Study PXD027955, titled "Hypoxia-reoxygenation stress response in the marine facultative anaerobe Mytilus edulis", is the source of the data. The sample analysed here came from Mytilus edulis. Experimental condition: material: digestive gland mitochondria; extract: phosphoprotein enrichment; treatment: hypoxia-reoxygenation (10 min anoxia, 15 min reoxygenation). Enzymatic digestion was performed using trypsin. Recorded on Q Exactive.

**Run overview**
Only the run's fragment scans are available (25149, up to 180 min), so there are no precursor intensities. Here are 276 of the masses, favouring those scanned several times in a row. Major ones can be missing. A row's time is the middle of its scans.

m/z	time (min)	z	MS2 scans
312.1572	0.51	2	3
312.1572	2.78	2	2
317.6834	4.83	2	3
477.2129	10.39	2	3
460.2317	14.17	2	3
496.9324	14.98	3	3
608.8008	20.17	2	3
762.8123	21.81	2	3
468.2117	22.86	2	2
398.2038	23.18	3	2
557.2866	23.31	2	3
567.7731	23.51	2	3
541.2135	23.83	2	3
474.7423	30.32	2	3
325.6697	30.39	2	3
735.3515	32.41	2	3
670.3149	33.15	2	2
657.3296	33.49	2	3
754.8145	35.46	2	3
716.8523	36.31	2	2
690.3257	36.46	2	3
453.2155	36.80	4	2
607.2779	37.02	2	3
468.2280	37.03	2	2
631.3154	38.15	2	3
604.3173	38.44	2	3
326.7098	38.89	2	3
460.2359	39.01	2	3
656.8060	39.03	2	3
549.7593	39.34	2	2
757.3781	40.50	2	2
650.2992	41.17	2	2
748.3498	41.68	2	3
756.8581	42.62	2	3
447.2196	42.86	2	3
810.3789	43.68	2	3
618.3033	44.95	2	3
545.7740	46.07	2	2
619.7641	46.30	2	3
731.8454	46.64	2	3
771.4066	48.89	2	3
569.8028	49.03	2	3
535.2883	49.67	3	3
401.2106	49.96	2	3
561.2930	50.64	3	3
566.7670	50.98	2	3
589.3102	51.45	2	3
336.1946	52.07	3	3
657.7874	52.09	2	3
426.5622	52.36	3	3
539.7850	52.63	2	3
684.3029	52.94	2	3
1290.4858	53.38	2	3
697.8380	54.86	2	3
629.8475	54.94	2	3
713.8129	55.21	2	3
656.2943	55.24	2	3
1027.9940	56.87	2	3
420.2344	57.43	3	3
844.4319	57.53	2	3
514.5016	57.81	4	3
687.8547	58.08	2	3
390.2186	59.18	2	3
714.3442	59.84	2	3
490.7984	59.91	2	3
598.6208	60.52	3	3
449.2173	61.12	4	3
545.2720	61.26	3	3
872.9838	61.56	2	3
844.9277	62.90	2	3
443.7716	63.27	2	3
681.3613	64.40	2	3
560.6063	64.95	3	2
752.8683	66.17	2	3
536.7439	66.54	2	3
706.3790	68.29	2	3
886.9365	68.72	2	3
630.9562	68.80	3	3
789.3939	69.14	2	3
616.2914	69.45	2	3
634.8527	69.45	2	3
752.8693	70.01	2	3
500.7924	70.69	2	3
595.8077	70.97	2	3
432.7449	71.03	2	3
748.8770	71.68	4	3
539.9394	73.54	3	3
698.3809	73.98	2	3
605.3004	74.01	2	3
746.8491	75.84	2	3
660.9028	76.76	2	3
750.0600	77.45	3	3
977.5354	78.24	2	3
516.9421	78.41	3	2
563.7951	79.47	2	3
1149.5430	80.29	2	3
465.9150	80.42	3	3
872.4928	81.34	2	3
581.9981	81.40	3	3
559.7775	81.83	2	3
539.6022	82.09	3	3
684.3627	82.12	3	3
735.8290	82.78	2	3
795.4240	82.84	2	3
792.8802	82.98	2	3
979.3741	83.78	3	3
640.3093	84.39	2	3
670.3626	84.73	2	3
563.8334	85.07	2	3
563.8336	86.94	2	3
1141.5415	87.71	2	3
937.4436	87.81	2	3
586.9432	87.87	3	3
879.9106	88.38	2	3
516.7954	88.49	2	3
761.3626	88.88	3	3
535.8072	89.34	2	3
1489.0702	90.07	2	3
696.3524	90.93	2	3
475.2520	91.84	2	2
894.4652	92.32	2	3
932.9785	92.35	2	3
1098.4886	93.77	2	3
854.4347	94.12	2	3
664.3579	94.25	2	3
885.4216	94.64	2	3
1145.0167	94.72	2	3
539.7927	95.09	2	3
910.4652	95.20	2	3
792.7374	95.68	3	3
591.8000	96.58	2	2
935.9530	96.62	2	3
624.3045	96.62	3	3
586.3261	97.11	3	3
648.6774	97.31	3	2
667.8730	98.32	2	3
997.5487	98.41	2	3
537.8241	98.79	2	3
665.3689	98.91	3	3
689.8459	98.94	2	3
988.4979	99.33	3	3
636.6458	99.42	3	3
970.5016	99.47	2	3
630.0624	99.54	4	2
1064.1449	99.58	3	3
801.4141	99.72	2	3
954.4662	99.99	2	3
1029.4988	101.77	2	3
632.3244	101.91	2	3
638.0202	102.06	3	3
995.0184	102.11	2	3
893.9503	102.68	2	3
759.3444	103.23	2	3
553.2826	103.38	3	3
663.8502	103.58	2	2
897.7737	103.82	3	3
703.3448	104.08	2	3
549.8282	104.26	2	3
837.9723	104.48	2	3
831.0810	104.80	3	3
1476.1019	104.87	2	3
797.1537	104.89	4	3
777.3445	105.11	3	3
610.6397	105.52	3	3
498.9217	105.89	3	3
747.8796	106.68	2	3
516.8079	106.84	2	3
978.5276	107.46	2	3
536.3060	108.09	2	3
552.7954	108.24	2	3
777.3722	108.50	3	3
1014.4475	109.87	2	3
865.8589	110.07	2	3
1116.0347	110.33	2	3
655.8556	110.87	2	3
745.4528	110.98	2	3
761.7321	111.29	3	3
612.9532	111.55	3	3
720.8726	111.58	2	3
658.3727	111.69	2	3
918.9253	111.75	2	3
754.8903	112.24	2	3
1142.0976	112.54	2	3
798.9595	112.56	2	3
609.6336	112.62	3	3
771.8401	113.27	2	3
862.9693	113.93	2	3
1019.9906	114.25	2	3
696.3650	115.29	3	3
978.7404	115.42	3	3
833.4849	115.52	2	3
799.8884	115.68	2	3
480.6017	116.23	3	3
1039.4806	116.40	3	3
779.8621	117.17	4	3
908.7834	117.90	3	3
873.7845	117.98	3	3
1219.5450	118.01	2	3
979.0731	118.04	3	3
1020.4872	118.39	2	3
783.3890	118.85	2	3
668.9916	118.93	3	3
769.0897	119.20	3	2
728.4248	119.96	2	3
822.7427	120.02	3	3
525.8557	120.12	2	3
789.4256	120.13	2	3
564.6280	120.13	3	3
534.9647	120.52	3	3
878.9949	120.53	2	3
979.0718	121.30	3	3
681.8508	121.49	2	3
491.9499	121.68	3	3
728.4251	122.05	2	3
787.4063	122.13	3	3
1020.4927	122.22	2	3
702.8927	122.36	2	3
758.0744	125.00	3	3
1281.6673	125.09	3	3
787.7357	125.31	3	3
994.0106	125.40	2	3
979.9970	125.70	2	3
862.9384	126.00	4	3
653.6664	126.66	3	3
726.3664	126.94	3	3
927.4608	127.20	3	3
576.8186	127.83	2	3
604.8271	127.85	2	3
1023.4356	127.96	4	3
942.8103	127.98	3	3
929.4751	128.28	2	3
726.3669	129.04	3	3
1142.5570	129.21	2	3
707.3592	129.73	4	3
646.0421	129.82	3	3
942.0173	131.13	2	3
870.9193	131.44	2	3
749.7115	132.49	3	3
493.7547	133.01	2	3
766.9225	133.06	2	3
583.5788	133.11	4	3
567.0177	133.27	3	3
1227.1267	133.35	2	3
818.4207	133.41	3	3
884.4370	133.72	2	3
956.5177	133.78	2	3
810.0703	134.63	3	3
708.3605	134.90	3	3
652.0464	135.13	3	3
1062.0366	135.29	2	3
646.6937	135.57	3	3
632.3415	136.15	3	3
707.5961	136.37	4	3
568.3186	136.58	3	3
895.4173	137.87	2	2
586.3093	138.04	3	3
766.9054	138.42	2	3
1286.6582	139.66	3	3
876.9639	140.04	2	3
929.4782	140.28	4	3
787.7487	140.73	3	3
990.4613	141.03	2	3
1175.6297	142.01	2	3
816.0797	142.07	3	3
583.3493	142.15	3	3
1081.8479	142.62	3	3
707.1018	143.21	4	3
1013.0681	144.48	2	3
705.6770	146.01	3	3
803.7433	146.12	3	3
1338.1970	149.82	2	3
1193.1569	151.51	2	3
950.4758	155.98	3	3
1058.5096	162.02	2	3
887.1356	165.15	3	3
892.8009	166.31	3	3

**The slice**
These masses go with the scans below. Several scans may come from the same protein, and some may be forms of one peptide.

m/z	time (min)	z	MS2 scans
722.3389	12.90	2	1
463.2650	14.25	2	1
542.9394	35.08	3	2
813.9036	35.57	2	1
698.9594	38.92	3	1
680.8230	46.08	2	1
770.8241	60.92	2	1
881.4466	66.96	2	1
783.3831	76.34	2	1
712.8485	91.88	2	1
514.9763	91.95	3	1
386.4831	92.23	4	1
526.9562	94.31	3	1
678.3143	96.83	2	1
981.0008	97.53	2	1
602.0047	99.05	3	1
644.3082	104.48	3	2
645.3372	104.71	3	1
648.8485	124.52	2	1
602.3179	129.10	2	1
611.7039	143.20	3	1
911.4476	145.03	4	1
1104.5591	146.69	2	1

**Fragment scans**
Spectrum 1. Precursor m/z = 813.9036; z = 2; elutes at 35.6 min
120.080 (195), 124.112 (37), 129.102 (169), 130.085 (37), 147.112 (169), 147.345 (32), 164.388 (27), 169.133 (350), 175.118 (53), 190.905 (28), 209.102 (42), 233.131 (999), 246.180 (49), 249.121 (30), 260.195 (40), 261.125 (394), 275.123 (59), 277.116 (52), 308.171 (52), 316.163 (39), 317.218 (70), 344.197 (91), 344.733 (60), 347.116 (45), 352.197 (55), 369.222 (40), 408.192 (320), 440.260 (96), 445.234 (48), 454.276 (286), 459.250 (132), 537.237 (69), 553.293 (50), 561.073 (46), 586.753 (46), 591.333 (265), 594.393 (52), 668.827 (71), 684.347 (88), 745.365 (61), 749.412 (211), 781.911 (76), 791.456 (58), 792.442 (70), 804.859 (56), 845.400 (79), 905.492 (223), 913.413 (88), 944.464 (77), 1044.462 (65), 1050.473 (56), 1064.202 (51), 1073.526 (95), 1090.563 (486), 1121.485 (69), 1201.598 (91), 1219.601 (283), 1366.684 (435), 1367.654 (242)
Ion assignments: 147.112: y1 | 246.180: y2 | 317.218: y3 | 454.276: y4 | 591.333: y5 | 791.456: y7 | 905.492: y8 | 1090.563: y10 | 1219.601: y11 | 1366.684: y12 | 261.125: b2 | 408.192: b3 | 537.237: b4 | 129.102: y1-H2O | 130.085: y1-NH3 | 1201.598: y11-H2O | 344.197: b3-CH4SO | 233.131: a2 | 209.102: internal HA | 249.121: internal FE-CO | 275.123: internal HH | 277.116: internal FE | 308.171: internal HAV | 120.080: F immonium
Best candidate: M[+15.9949]IFEGQNSIHHAVK, 0.99

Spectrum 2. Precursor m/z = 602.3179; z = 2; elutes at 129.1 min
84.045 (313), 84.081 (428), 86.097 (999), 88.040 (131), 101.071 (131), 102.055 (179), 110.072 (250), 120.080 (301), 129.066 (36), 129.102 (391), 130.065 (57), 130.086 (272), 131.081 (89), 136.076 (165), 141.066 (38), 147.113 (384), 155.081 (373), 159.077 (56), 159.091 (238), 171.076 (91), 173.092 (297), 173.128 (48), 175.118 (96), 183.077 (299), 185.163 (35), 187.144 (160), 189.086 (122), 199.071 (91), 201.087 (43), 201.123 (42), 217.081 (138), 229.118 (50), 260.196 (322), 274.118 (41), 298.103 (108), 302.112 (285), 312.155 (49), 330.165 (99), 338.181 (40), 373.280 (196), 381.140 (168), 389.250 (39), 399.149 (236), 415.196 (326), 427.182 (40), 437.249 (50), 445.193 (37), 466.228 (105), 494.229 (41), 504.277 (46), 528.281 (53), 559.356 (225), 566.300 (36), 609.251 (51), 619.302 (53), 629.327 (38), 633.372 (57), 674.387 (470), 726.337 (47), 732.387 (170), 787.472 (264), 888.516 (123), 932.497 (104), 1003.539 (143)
Ion assignments: 147.113: y1 | 260.196: y2 | 373.280: y3 | 559.356: y4 | 674.387: y5 | 787.472: y6 | 888.516: y7 | 1003.539: y8 | 201.087: b2 | 129.102: y1-H2O | 130.086: y1-NH3 | 183.077: b2-H2O | 298.103: b3-H2O | 399.149: b4-H2O | 102.055: a1 | 173.092: a2 | 189.086: internal DT-CO | 199.071: internal DT-H2O | 201.123: internal LD-CO | 217.081: internal DT | 229.118: internal LD | 274.118: internal DW-CO | 302.112: internal DW | 312.155: internal DTL-H2O | 330.165: internal DTL | 415.196: internal LDW | 445.193: internal DTLD | 528.281: internal LDWL | 84.045: E-H2O immonium | 84.081: K-NH3 immonium | 86.097: L/I immonium | 88.040: D immonium | 159.091: W immonium
Best candidate: EADTLDWLLK, 0.99

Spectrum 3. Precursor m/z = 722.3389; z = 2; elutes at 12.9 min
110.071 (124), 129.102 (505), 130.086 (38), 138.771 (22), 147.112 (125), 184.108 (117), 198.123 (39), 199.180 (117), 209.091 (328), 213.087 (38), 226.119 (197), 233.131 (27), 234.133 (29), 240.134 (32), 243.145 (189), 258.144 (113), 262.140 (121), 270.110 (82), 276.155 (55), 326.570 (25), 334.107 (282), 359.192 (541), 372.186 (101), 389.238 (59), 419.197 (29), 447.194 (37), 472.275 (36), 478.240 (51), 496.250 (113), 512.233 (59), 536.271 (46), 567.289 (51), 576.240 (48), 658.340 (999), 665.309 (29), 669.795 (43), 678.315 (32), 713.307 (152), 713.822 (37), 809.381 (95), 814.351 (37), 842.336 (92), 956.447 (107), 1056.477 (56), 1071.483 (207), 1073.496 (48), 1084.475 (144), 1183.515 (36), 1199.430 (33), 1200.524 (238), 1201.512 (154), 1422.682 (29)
Ion assignments: 147.112: y1 | 262.140: y2 | 359.192: y3 | 496.250: y4 | 567.289: y5 | 809.381: y7 | 956.447: y8 | 1071.483: y9 | 1200.524: y10 | 243.145: b2 | 372.186: b3 | 1084.475: b9 | 129.102: y1-H2O | 130.086: y1-NH3 | 478.240: y4-H2O | 678.315: y6-NH3 | 226.119: b2-NH3 | 1056.477: a9 | 110.071: H immonium
Best candidate: NKEDFNQAHPDK selected as M+1, 0.99

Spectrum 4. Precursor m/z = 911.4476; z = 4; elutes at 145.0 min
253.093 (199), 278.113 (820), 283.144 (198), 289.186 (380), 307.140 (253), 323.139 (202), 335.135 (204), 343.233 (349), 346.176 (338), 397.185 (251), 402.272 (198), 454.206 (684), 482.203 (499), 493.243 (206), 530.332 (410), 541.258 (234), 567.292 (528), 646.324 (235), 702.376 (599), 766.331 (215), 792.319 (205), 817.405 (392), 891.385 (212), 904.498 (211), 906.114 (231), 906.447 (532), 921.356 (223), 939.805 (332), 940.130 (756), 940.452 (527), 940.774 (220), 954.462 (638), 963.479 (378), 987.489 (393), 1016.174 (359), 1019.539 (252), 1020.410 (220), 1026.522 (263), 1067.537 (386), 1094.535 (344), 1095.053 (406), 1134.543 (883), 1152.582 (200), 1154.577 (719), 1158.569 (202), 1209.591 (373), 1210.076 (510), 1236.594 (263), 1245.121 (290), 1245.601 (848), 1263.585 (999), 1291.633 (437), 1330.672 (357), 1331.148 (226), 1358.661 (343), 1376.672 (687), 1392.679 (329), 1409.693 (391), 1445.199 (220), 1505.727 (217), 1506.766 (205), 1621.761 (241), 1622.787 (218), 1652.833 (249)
Ion assignments: 289.186: y3 | 402.272: y4 | 530.332: y5 | 702.376: y7 | 817.405: y8 | 954.462: y9 | 1067.537: y10 | 1154.577: y11 | 1291.633: y12 | 646.324: y12++ | 1392.679: y13 | 1652.833: y15 | 1209.591: y22++ | 1245.121: y23++ | 1358.661: y26++ | 906.114: y26+++ | 939.805: y27+++ | 963.479: y28+++ | 1016.174: y30+++ | 278.113: b3 | 482.203: b5 | 1152.582: b13 | 1236.594: y23-NH3++ | 1134.543: b13-H2O | 454.206: a5 | 906.447: precursor-H2O++++ | 253.093: internal DH
Best candidate: GGYFGISAATGGLADDHDVLAFLTHSLHDGDQLAAK selected as M+2, 0.99

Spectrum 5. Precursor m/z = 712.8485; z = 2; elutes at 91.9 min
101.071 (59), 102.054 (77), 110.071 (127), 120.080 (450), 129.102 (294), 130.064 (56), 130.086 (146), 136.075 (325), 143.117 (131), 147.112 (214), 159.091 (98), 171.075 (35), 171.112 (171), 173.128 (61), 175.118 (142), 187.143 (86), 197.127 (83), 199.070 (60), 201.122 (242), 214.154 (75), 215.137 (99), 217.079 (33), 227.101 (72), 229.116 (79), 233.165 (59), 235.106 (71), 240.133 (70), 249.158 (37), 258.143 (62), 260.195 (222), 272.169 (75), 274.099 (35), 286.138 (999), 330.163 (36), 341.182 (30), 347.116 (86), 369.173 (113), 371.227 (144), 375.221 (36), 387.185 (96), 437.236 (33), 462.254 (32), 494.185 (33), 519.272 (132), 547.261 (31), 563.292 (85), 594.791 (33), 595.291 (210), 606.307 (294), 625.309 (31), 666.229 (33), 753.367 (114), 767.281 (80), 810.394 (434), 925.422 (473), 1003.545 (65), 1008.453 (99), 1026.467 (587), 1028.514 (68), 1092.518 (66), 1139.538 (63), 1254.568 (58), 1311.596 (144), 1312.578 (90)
Ion assignments: 147.112: y1 | 260.195: y2 | 375.221: y3 | 462.254: y4 | 519.272: y5 | 606.307: y6 | 753.367: y7 | 810.394: y8 | 925.422: y9 | 1026.467: y10 | 1139.538: y11 | 1254.568: y12 | 1311.596: y13 | 171.112: b2 | 286.138: b3 | 129.102: y1-H2O | 130.086: y1-NH3 | 1008.453: y10-H2O | 143.117: a2 | 258.143: a3 | 187.143: internal LT-CO | 197.127: internal LT-H2O | 199.070: internal TD-H2O | 201.122: internal DL-CO | 215.137: internal LT | 217.079: internal TD | 229.116: internal DL | 235.106: internal FS | 274.099: internal TDG | 330.163: internal DLT | 347.116: internal SGSD | 387.185: internal GDLT | 120.080: F immonium
Best candidate: LGDLTDGFSGSDIK, 0.99

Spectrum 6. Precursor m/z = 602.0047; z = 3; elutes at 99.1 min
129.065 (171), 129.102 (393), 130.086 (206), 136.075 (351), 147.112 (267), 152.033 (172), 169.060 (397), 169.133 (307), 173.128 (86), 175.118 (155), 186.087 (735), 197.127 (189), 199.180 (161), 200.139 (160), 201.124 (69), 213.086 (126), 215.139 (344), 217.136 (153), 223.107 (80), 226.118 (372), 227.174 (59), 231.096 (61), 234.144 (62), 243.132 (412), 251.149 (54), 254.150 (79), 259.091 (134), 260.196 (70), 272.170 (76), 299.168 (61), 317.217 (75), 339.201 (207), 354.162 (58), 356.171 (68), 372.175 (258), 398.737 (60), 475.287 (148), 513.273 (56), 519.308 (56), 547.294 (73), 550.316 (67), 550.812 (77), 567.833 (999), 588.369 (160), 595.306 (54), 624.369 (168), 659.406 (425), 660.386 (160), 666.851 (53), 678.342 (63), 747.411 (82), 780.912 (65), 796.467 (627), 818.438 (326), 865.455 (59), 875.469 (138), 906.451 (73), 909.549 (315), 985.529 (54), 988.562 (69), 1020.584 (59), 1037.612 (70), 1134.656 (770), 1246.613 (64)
Ion assignments: 147.112: y1 | 260.196: y2 | 317.217: y3 | 475.287: y5 | 588.369: y6 | 659.406: y7 | 796.467: y8 | 398.737: y8++ | 909.549: y9 | 1037.612: y10 | 519.308: y10++ | 1134.656: y11 | 567.833: y11++ | 624.369: y12++ | 186.087: b2 | 299.168: b3 | 129.102: y1-H2O | 130.086: y1-NH3 | 1020.584: y10-NH3 | 169.060: b2-NH3 | 129.065: internal AG | 173.128: internal LS-CO | 201.124: internal LS | 215.139: internal LE-CO | 226.118: internal PQ | 231.096: internal EE-CO | 243.132: internal LE | 251.149: internal LH | 259.091: internal EE | 339.201: internal LPQ | 354.162: internal LEE-H2O | 372.175: internal LEE | 547.294: internal PQLHA
Best candidate: GQLEELPQLHALSAGLK, 0.99

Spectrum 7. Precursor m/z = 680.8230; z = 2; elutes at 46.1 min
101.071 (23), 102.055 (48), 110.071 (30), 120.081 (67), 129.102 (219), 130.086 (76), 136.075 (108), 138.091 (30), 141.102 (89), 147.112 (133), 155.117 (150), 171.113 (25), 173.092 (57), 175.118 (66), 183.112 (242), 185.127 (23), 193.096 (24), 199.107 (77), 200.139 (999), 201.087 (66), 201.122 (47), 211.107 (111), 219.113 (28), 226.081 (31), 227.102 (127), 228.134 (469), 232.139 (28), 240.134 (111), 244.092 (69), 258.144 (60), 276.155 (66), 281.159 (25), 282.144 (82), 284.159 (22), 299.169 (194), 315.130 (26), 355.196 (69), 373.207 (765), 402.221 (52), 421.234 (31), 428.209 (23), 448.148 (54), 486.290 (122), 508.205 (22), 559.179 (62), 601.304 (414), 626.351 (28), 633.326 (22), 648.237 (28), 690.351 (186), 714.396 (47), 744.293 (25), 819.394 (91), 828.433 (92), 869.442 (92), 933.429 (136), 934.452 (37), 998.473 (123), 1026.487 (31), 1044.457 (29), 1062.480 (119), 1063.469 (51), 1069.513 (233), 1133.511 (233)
Ion assignments: 147.112: y1 | 276.155: y2 | 373.207: y3 | 486.290: y4 | 633.326: y5 | 690.351: y6 | 819.394: y7 | 933.429: y8 | 1062.480: y9 | 1133.511: y10 | 228.134: b2 | 299.169: b3 | 428.209: b4 | 129.102: y1-H2O | 130.086: y1-NH3 | 258.144: y2-H2O | 355.196: y3-H2O | 626.351: y6-CH4SO | 998.473: y9-CH4SO | 1044.457: y9-H2O | 1069.513: y10-CH4SO | 211.107: b2-NH3 | 281.159: b3-H2O | 282.144: b3-NH3 | 200.139: a2 | 173.092: internal AE-CO | 185.127: internal LA | 199.107: internal PE-CO | 201.087: internal AE | 226.081: internal EN-H2O | 227.102: internal PE | 244.092: internal EN | 315.130: internal AEN | 448.148: internal NEGM[+15.9949] | 102.055: E immonium
Best candidate: NLAENEGM[+15.9949]IPEK, 0.99

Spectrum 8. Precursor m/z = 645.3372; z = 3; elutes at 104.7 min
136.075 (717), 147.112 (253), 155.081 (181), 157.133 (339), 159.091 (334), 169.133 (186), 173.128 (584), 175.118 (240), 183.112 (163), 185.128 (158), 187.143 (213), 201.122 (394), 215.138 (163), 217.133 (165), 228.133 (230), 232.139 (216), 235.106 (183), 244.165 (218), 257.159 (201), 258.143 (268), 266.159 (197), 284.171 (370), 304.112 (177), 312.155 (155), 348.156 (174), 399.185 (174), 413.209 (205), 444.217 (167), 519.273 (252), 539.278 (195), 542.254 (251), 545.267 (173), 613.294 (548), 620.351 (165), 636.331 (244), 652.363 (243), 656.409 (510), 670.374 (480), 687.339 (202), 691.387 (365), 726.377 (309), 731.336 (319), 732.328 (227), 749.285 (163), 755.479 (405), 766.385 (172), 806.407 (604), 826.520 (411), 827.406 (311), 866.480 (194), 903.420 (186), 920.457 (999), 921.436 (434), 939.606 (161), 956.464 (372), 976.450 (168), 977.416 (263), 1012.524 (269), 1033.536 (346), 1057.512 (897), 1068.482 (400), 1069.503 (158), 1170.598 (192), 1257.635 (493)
Ion assignments: 147.112: y1 | 519.273: y4 | 806.407: y6 | 921.436: y7 | 1068.482: y8 | 670.374: b6 | 866.480: b8 | 687.339: y5-H2O | 903.420: y7-H2O | 539.278: b5-H2O | 652.363: b6-H2O | 159.091: W immonium
Best candidate: EALKDLPVFN[+0.9840]TWKEDK, 0.85

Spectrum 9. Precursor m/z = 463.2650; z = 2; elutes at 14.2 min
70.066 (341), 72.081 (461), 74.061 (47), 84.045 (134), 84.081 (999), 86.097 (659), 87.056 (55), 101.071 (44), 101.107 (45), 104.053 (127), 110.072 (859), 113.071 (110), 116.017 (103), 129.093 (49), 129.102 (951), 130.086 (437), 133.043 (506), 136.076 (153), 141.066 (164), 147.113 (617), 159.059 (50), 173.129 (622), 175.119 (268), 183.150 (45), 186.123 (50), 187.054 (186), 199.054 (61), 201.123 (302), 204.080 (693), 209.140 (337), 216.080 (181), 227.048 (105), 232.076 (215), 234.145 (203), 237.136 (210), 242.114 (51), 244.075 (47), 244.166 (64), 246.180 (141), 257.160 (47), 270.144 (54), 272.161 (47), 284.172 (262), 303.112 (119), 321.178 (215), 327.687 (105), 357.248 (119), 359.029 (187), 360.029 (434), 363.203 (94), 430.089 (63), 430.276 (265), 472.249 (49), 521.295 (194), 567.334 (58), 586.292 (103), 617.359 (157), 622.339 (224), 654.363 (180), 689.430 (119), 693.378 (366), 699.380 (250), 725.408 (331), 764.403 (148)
Ion assignments: 175.119: y1 | 430.276: y4 | 567.334: y5 | 284.172: y5++ | 654.363: y6 | 327.687: y6++ | 725.408: y7 | 363.203: y7++ | 201.123: b2 | 272.161: b3 | 257.160: y2-NH3 | 173.129: a2 | 244.166: a3 | 72.081: V immonium | 86.097: L/I immonium | 110.072: H immonium
Best candidate: SLASHGVVR, 0.98

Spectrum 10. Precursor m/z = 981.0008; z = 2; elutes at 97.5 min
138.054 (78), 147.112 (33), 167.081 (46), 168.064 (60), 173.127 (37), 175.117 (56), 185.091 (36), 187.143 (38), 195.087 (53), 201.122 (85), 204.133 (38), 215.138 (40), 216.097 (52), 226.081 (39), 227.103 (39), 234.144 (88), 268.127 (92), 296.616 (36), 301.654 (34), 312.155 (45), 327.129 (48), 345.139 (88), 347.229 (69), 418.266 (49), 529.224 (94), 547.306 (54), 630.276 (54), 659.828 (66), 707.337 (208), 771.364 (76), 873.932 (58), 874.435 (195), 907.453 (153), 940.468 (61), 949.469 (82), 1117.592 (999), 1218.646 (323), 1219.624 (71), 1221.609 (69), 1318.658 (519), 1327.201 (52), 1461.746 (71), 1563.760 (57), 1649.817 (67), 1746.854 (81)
Ion assignments: 147.112: y1 | 234.144: y2 | 347.229: y3 | 418.266: y4 | 547.306: y5 | 707.337: y6 | 907.453: y8 | 1117.592: y10 | 1218.646: y11 | 1461.746: y13 | 1649.817: y15 | 1746.854: y16 | 873.932: y16++ | 215.138: b2 | 187.143: a2 | 167.081: internal PS-H2O | 173.127: internal LS-CO | 185.091: internal PS | 201.122: internal LS | 216.097: internal TN | 327.129: internal TNE-H2O | 345.139: internal TNE | 529.224: internal PSTNE | 630.276: internal PSTNET
Best candidate: LTPSTNETPLSLC[+57.0215]EALSK, 0.99

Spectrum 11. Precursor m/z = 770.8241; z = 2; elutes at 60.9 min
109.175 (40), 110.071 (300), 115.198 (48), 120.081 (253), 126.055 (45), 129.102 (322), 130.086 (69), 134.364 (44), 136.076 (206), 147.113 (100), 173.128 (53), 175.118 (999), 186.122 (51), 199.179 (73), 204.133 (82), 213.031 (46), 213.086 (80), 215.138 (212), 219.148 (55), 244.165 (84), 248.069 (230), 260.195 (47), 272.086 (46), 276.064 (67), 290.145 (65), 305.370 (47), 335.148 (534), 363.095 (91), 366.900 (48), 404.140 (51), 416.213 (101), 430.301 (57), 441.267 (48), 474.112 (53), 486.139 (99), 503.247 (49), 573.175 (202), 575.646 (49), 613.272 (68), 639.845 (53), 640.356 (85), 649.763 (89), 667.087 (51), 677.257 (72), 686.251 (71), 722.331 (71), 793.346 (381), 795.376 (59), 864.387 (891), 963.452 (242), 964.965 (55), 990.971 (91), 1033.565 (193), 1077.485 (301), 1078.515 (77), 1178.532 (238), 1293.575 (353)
Ion assignments: none
Best candidate: none found

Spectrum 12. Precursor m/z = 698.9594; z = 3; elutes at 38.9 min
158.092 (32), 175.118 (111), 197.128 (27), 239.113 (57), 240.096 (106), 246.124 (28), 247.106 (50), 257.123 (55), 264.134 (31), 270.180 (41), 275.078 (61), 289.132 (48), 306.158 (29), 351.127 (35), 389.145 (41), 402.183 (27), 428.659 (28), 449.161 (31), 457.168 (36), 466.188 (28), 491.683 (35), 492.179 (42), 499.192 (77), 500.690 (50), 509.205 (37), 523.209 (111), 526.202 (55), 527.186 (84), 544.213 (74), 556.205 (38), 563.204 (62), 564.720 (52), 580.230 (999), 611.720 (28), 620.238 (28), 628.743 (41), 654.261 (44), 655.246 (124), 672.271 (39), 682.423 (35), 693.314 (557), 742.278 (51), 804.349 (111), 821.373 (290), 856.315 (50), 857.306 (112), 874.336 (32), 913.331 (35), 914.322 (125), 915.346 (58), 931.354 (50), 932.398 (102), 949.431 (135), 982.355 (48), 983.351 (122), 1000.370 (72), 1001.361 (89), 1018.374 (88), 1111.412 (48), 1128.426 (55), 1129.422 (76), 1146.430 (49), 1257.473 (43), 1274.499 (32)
Ion assignments: 175.118: y1 | 306.158: y2 | 466.188: y3 | 523.209: y4 | 580.230: y5 | 693.314: y6 | 821.373: y7 | 949.431: y8 | 544.213: b4 | 672.271: b5 | 874.336: b7 | 931.354: b8 | 1018.374: b9 | 1146.430: b10 | 1274.499: b11 | 158.092: y1-NH3 | 289.132: y2-NH3 | 449.161: y3-NH3 | 563.204: y5-NH3 | 804.349: y7-NH3 | 932.398: y8-NH3 | 389.145: b3-H2O | 526.202: b4-H2O | 527.186: b4-NH3 | 654.261: b5-H2O | 655.246: b5-NH3 | 742.278: b6-NH3 | 856.315: b7-H2O | 857.306: b7-NH3 | 428.659: b7-H2O++ | 913.331: b8-H2O | 914.322: b8-NH3 | 457.168: b8-H2O++ | 1000.370: b9-H2O | 1001.361: b9-NH3 | 500.690: b9-H2O++ | 1128.426: b10-H2O | 1129.422: b10-NH3 | 564.720: b10-H2O++ | 1257.473: b11-NH3 | 628.743: b11-H2O++ | 264.134: a2 | 257.123: internal QQ | 275.078: internal GGC[+57.0215]
Best candidate: QYDHQSDGSQQQIGGC[+57.0215]MR, 0.99

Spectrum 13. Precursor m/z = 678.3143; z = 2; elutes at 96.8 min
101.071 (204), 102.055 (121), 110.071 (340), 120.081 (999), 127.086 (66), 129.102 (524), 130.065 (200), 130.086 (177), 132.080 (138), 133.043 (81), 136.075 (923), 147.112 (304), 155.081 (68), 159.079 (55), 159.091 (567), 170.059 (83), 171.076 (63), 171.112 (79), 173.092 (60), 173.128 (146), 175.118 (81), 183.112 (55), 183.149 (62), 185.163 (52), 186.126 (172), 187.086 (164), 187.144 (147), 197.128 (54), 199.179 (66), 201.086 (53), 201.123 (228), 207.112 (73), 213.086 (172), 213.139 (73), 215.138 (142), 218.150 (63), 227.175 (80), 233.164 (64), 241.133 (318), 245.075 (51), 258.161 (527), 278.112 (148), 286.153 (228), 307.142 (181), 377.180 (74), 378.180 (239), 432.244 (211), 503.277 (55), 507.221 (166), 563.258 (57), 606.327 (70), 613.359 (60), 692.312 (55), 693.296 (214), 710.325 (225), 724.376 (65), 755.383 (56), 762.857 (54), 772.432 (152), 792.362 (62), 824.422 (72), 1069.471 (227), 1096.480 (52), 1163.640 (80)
Ion assignments: none
Best candidate: no peptide assigned

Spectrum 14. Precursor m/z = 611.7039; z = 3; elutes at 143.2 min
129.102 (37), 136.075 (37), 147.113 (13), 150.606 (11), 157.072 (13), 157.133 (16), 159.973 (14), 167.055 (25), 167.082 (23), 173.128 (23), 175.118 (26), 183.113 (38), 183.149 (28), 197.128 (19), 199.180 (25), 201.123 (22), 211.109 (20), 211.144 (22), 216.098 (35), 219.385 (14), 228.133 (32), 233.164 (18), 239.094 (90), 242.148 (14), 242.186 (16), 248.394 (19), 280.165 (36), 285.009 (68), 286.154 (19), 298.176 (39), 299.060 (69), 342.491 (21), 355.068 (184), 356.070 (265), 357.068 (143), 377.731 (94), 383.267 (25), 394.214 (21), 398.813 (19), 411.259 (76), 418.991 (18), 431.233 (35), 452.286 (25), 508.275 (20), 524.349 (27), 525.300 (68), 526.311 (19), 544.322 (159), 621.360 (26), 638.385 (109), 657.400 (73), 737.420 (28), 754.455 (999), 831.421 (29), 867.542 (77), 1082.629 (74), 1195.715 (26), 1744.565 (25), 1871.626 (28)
Ion assignments: 175.118: y1 | 431.233: y3 | 544.322: y4 | 657.400: y5 | 754.455: y6 | 377.731: y6++ | 867.542: y7 | 1082.629: y9 | 1195.715: y10 | 228.133: b2 | 525.300: b5 | 638.385: b6 | 286.154: y2-NH3 | 526.311: y4-H2O | 737.420: y6-NH3 | 211.109: b2-NH3 | 508.275: b5-NH3 | 621.360: b6-NH3 | 173.128: internal SL-CO | 183.113: internal SL-H2O | 183.149: internal LP-CO | 201.123: internal SL | 211.144: internal LP | 216.098: internal SQ | 242.148: internal QL | 280.165: internal PSL-H2O | 298.176: internal PSL | 411.259: internal PSLL | 452.286: internal QLPL
Best candidate: INPSLLISQLPLLQQR, 0.99

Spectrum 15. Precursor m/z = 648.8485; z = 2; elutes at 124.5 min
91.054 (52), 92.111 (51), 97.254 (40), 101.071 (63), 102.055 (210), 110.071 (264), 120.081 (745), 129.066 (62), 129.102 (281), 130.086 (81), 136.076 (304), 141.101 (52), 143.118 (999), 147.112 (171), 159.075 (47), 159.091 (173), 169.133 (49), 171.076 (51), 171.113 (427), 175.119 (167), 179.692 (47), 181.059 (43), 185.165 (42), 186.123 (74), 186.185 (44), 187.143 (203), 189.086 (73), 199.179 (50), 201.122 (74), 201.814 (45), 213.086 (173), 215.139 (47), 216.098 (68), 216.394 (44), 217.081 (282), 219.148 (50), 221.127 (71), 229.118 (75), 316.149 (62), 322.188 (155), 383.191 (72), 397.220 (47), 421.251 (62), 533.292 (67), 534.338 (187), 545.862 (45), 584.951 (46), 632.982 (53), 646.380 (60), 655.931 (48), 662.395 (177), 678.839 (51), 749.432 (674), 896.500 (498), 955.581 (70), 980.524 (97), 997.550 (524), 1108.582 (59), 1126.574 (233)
Ion assignments: 175.119: y1 | 322.188: y2 | 421.251: y3 | 534.338: y4 | 662.395: y5 | 749.432: y6 | 896.500: y7 | 997.550: y8 | 171.113: b2 | 980.524: y8-NH3 | 1108.582: y9-H2O | 383.191: b4-H2O | 143.118: a2 | 216.098: internal SQ | 101.071: Q immonium | 102.055: E immonium | 120.081: F immonium
Best candidate: GLETFSQLVFR, 0.99

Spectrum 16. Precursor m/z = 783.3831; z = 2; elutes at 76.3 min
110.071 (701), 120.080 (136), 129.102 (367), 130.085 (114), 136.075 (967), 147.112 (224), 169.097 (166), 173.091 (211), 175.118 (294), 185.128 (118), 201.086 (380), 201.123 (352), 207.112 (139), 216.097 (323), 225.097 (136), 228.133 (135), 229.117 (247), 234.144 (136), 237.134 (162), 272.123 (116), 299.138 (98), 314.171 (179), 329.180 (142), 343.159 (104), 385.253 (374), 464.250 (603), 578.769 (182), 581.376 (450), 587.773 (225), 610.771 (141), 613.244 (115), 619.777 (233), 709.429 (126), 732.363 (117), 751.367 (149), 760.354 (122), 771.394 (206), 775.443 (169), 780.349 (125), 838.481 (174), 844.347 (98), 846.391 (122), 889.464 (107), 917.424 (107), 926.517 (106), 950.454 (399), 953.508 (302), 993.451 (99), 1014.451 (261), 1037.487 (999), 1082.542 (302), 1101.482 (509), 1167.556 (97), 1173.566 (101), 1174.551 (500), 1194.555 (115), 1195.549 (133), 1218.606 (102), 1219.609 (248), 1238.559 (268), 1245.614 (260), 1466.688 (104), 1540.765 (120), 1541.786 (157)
Ion assignments: none
Best candidate: unassigned

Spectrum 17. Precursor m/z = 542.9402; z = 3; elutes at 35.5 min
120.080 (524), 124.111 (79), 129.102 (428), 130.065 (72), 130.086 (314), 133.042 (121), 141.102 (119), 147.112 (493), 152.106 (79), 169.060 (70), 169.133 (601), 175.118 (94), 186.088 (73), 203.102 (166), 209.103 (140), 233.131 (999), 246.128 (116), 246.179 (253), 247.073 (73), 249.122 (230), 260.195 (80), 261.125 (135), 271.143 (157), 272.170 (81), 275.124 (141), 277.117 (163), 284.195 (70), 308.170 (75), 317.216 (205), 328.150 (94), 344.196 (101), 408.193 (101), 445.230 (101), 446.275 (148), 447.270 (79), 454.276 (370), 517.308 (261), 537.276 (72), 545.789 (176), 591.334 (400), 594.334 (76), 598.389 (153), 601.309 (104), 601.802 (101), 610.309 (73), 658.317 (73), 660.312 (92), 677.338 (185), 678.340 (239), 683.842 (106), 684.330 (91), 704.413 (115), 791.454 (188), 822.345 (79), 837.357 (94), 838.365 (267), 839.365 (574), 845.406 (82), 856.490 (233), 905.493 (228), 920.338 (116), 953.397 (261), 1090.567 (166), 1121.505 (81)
Same neutral mass as scan 1, in a different charge state and at about the same time. Shared peaks include that scan's y1, y2, y3, y4, y5, y7, y8 and y10.
Ion assignments: 147.112: y1 | 246.179: y2 | 317.216: y3 | 454.276: y4 | 591.334: y5 | 704.413: y6 | 791.454: y7 | 905.493: y8 | 1090.567: y10 | 545.789: y10++ | 610.309: y11++ | 683.842: y12++ | 261.125: b2 | 408.193: b3 | 129.102: y1-H2O | 130.086: y1-NH3 | 344.196: y6-NH3++ | 537.276: y10-NH3++ | 601.309: y11-H2O++ | 601.802: y11-NH3++ | 658.317: b6-CH4SO | 233.131: a2 | 186.088: internal GQ | 209.103: internal HA | 249.122: internal FE-CO | 275.124: internal HH | 277.117: internal FE | 308.170: internal HAV | 445.230: internal HHAV | 120.080: F immonium
Best candidate: M[+15.9949]IFEGQNSIHHAVK, 0.99

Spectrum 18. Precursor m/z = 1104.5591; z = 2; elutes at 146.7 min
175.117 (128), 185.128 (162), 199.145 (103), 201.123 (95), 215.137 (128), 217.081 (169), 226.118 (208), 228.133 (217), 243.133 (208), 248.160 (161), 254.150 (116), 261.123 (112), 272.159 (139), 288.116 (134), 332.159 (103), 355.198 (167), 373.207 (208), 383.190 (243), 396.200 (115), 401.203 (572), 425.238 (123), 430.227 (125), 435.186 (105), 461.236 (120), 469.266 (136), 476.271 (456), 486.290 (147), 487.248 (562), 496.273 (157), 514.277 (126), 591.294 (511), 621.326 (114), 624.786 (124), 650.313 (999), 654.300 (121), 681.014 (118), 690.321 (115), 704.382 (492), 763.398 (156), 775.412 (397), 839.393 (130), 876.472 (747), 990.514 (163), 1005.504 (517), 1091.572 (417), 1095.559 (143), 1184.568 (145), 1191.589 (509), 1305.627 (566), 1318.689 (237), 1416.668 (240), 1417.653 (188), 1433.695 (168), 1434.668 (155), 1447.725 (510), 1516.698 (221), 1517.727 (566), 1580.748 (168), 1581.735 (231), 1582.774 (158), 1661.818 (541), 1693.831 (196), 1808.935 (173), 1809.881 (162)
Ion assignments: 373.207: y3 | 430.227: y4 | 487.248: y5 | 650.313: y6 | 763.398: y7 | 876.472: y8 | 990.514: y9 | 1091.572: y10 | 1318.689: y12 | 1447.725: y13 | 1661.818: y15 | 1808.935: y16 | 228.133: b2 | 355.198: y3-H2O | 383.190: b4-NH3 | 1095.559: precursor-H2O++ | 435.186: internal ATFD
Best candidate: LNATFDVENLTNLIYGGPEK, 0.99

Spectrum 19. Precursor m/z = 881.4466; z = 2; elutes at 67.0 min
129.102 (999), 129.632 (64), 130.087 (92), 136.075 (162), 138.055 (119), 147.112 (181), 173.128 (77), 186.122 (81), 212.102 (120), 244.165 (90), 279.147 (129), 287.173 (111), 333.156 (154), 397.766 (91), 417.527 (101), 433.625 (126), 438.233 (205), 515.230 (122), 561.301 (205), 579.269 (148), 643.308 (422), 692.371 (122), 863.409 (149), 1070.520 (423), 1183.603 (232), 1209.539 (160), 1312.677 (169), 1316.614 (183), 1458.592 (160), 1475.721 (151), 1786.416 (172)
Ion assignments: 147.112: y1 | 438.233: y4 | 1070.520: y10 | 1183.603: y11 | 1312.677: y12 | 1475.721: y13 | 287.173: b3 | 579.269: b5 | 692.371: b6 | 129.102: y1-H2O | 130.087: y1-NH3 | 136.075: Y immonium
Best candidate: TGKYELTTSELTYGAK, 0.90

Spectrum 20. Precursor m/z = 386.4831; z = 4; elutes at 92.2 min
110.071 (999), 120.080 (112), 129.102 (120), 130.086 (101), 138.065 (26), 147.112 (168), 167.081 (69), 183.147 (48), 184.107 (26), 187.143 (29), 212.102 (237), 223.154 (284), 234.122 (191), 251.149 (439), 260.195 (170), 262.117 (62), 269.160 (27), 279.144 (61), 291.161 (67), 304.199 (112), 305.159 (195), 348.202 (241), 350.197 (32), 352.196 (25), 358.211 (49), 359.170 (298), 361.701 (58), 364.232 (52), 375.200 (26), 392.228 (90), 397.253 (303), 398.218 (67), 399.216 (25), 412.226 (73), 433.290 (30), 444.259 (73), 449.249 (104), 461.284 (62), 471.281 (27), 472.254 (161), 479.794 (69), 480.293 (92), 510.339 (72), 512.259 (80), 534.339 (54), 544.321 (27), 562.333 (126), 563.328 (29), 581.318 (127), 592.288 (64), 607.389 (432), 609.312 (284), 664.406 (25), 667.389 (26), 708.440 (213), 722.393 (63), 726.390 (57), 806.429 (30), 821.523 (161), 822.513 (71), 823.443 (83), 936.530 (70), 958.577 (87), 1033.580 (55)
Ion assignments: 147.112: y1 | 260.195: y2 | 397.253: y3 | 510.339: y4 | 607.389: y5 | 304.199: y5++ | 708.440: y6 | 821.523: y7 | 958.577: y8 | 479.794: y8++ | 358.211: y12++++ | 472.254: b4 | 722.393: b6 | 361.701: b6++ | 936.530: b8 | 1033.580: b9 | 129.102: y1-H2O | 130.086: y1-NH3 | 471.281: y8-NH3++ | 183.147: a2 | 444.259: a4 | 184.107: internal PN-CO | 212.102: internal PN | 223.154: internal LH-CO | 234.122: internal NF-CO | 251.149: internal LH | 262.117: internal NF | 348.202: internal PIH | 352.196: internal HLT | 359.170: internal PNF | 364.232: internal LHL | 375.200: internal NFL | 398.218: internal FLH | 449.249: internal HLTP | 461.284: internal PIHI | 512.259: internal NFLH | 609.312: internal PNFLH | 110.071: H immonium | 120.080: F immonium
Best candidate: IPNFLHLTPIHIK, 0.99

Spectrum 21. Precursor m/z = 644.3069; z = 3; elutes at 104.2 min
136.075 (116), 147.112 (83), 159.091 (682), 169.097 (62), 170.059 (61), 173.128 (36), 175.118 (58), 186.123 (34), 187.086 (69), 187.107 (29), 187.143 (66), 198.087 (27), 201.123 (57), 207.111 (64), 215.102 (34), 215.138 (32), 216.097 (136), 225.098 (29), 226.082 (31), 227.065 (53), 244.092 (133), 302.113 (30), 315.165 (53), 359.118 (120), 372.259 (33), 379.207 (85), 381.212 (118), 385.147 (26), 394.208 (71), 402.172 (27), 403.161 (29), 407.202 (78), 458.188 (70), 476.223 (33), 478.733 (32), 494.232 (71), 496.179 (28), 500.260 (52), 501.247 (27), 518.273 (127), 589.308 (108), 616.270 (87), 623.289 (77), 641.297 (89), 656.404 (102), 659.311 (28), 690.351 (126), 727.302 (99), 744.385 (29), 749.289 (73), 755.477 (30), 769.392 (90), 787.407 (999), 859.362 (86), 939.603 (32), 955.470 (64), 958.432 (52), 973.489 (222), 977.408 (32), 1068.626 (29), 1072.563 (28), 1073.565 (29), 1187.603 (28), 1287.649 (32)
Ion assignments: 147.112: y1 | 381.212: y3 | 518.273: y4 | 589.308: y5 | 690.351: y6 | 787.407: y7 | 394.208: y7++ | 973.489: y8 | 1072.563: y9 | 1287.649: y11 | 215.102: b2 | 458.188: b4 | 859.362: b7 | 958.432: b8 | 500.260: y4-H2O | 501.247: y4-NH3 | 769.392: y7-H2O | 955.470: y8-H2O | 478.733: y8-NH3++ | 727.302: b6-H2O | 187.107: a2 | 315.165: a3 | 198.087: internal TN-H2O | 216.097: internal TN | 225.098: internal HS | 244.092: internal DQ | 302.113: internal DW | 359.118: internal DQD | 385.147: internal DWT-H2O | 403.161: internal DWT | 407.202: internal PTAH | 494.232: internal PTAHS | 159.091: W immonium | 1073.565: y9 isotope
Best candidate: VDQDWTNVWPTAHSFK, 0.99

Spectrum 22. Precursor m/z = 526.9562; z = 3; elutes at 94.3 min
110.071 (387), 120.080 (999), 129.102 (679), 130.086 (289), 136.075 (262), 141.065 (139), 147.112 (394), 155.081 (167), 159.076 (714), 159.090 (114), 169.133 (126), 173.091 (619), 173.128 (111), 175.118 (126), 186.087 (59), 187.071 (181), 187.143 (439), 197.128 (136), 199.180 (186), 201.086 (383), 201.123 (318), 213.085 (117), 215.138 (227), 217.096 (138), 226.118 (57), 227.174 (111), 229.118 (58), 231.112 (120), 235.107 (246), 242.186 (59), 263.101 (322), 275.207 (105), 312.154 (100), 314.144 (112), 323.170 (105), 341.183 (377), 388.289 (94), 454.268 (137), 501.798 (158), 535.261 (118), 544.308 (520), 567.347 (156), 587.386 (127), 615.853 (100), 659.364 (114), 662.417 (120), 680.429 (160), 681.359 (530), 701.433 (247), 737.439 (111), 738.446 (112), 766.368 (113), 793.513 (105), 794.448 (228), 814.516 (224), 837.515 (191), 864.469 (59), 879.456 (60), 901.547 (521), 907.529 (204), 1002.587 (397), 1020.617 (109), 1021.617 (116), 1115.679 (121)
Ion assignments: 147.112: y1 | 275.207: y2 | 388.289: y3 | 587.386: y5 | 701.433: y6 | 814.516: y7 | 901.547: y8 | 1002.587: y9 | 501.798: y9++ | 1115.679: y10 | 615.853: y11++ | 201.086: b2 | 129.102: y1-H2O | 130.086: y1-NH3 | 173.091: a2 | 314.144: internal NAQ | 120.080: F immonium
Best candidate: AEFDLTSLNAQLKK selected as M+1, 0.99

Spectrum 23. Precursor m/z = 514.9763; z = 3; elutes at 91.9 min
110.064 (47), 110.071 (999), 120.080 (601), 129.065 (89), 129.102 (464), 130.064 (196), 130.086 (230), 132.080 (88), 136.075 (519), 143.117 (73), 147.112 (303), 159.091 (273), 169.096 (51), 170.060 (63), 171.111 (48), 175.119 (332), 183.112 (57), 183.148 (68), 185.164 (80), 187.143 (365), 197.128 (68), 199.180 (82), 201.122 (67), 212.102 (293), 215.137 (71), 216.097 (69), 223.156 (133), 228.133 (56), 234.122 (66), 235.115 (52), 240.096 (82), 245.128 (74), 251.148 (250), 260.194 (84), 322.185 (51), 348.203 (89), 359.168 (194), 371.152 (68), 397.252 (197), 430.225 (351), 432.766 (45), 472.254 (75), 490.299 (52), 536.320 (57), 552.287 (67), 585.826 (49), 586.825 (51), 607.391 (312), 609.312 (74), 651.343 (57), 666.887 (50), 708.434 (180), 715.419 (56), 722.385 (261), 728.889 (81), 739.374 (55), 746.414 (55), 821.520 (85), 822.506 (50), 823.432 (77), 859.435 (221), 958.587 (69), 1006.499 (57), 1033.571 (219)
The same neutral mass as scan 20, at another charge and at about the same time. Recurring here: scan 20's b9, y1, y2, y3, y5, y6, y7 and y8.
Ion assignments: 147.112: y1 | 260.194: y2 | 397.252: y3 | 607.391: y5 | 708.434: y6 | 821.520: y7 | 958.587: y8 | 666.887: y11++ | 715.419: y12++ | 472.254: b4 | 722.385: b6 | 1033.571: b9 | 129.102: y1-H2O | 130.086: y1-NH3 | 183.148: a2 | 348.203: internal PIH | 359.168: internal PNF | 609.312: internal PNFLH | 110.071: H immonium | 120.080: F immonium
Best candidate: IPNFLHLTPIHIK, 0.99

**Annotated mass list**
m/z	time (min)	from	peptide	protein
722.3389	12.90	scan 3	NKEDFNQAHPDK selected as M+1	a variant or close relative of LMAN1 (A0A8S3REJ3)
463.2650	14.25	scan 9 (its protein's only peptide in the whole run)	SLASHGVVR	SLC5A9 (A0A8S3RGY4) (rests on one peptide)
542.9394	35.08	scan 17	M[+15.9949]IFEGQNSIHHAVK	LMAN1 (A0A8S3REJ3)
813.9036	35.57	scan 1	M[+15.9949]IFEGQNSIHHAVK	LMAN1 (A0A8S3REJ3)
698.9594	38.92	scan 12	QYDHQSDGSQQQIGGC[+57.0215]MR	LMAN1 (A0A8S3REJ3)
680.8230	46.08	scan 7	NLAENEGM[+15.9949]IPEK	MRPS35 (A0A8S3UMS9)
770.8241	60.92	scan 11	unknown	-
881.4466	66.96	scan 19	TGKYELTTSELTYGAK	Nitric oxide synthase 1 (A0A8S3VI22)
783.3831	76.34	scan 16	unknown	-
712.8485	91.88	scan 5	LGDLTDGFSGSDIK	ATAD1 (A0A8S3QWH9)
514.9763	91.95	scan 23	IPNFLHLTPIHIK	MRPS35 (A0A8S3UMS9)
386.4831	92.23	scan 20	IPNFLHLTPIHIK	MRPS35 (A0A8S3UMS9)
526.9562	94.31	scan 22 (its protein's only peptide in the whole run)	AEFDLTSLNAQLKK selected as M+1	Heavy metal-binding protein HIP (A0A8S3R300) (rests on one peptide)
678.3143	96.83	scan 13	unknown	-
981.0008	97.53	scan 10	LTPSTNETPLSLC[+57.0215]EALSK	Nitric oxide synthase 1 (A0A8S3VI22)
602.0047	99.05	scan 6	GQLEELPQLHALSAGLK	Acyl-coenzyme A oxidase (A0A8S3T6C1)
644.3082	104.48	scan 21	VDQDWTNVWPTAHSFK	MRPS35 (A0A8S3UMS9)
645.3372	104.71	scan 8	EALKDLPVFN[+0.9840]TWKEDK	KDM8 (A0A8S3V204)
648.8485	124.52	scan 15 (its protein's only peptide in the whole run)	GLETFSQLVFR	beta-N-acetylhexosaminidase (A0A8S3R4C9) (rests on one peptide)
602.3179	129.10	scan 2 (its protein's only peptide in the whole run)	EADTLDWLLK	Uncharacterized protein (A0A8S3UCC4) (rests on one peptide)
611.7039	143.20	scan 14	INPSLLISQLPLLQQR	Nitric oxide synthase 1 (A0A8S3VI22)
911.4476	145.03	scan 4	GGYFGISAATGGLADDHDVLAFLTHSLHDGDQLAAK selected as M+2	LMAN1 (A0A8S3REJ3)
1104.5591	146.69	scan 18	LNATFDVENLTNLIYGGPEK	Acyl-coenzyme A oxidase (A0A8S3T6C1)

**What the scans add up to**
- Scans 1, 3, 4, 12 and 17: 4 peptides of LMAN1 (MEDL_21313, A0A8S3REJ3) or of its close relatives.
- Scans 6 and 18: 2 peptides of Acyl-coenzyme A oxidase (MEDL_39219, A0A8S3T6C1). These scans cover residues 15-34 and 379-395 of its 677 residues.
- Scans 7, 20, 21 and 23: 3 peptides of MRPS35 (MEDL_56066, A0A8S3UMS9). These scans cover residues 74-89, 104-115 and 124-136 of its 310 residues.
- Scans 10, 14 and 19: 3 peptides of Nitric oxide synthase 1 (MEDL_64768, A0A8S3VI22). These scans cover residues 376-391, 956-973 and 1146-1161 of its 1422 residues.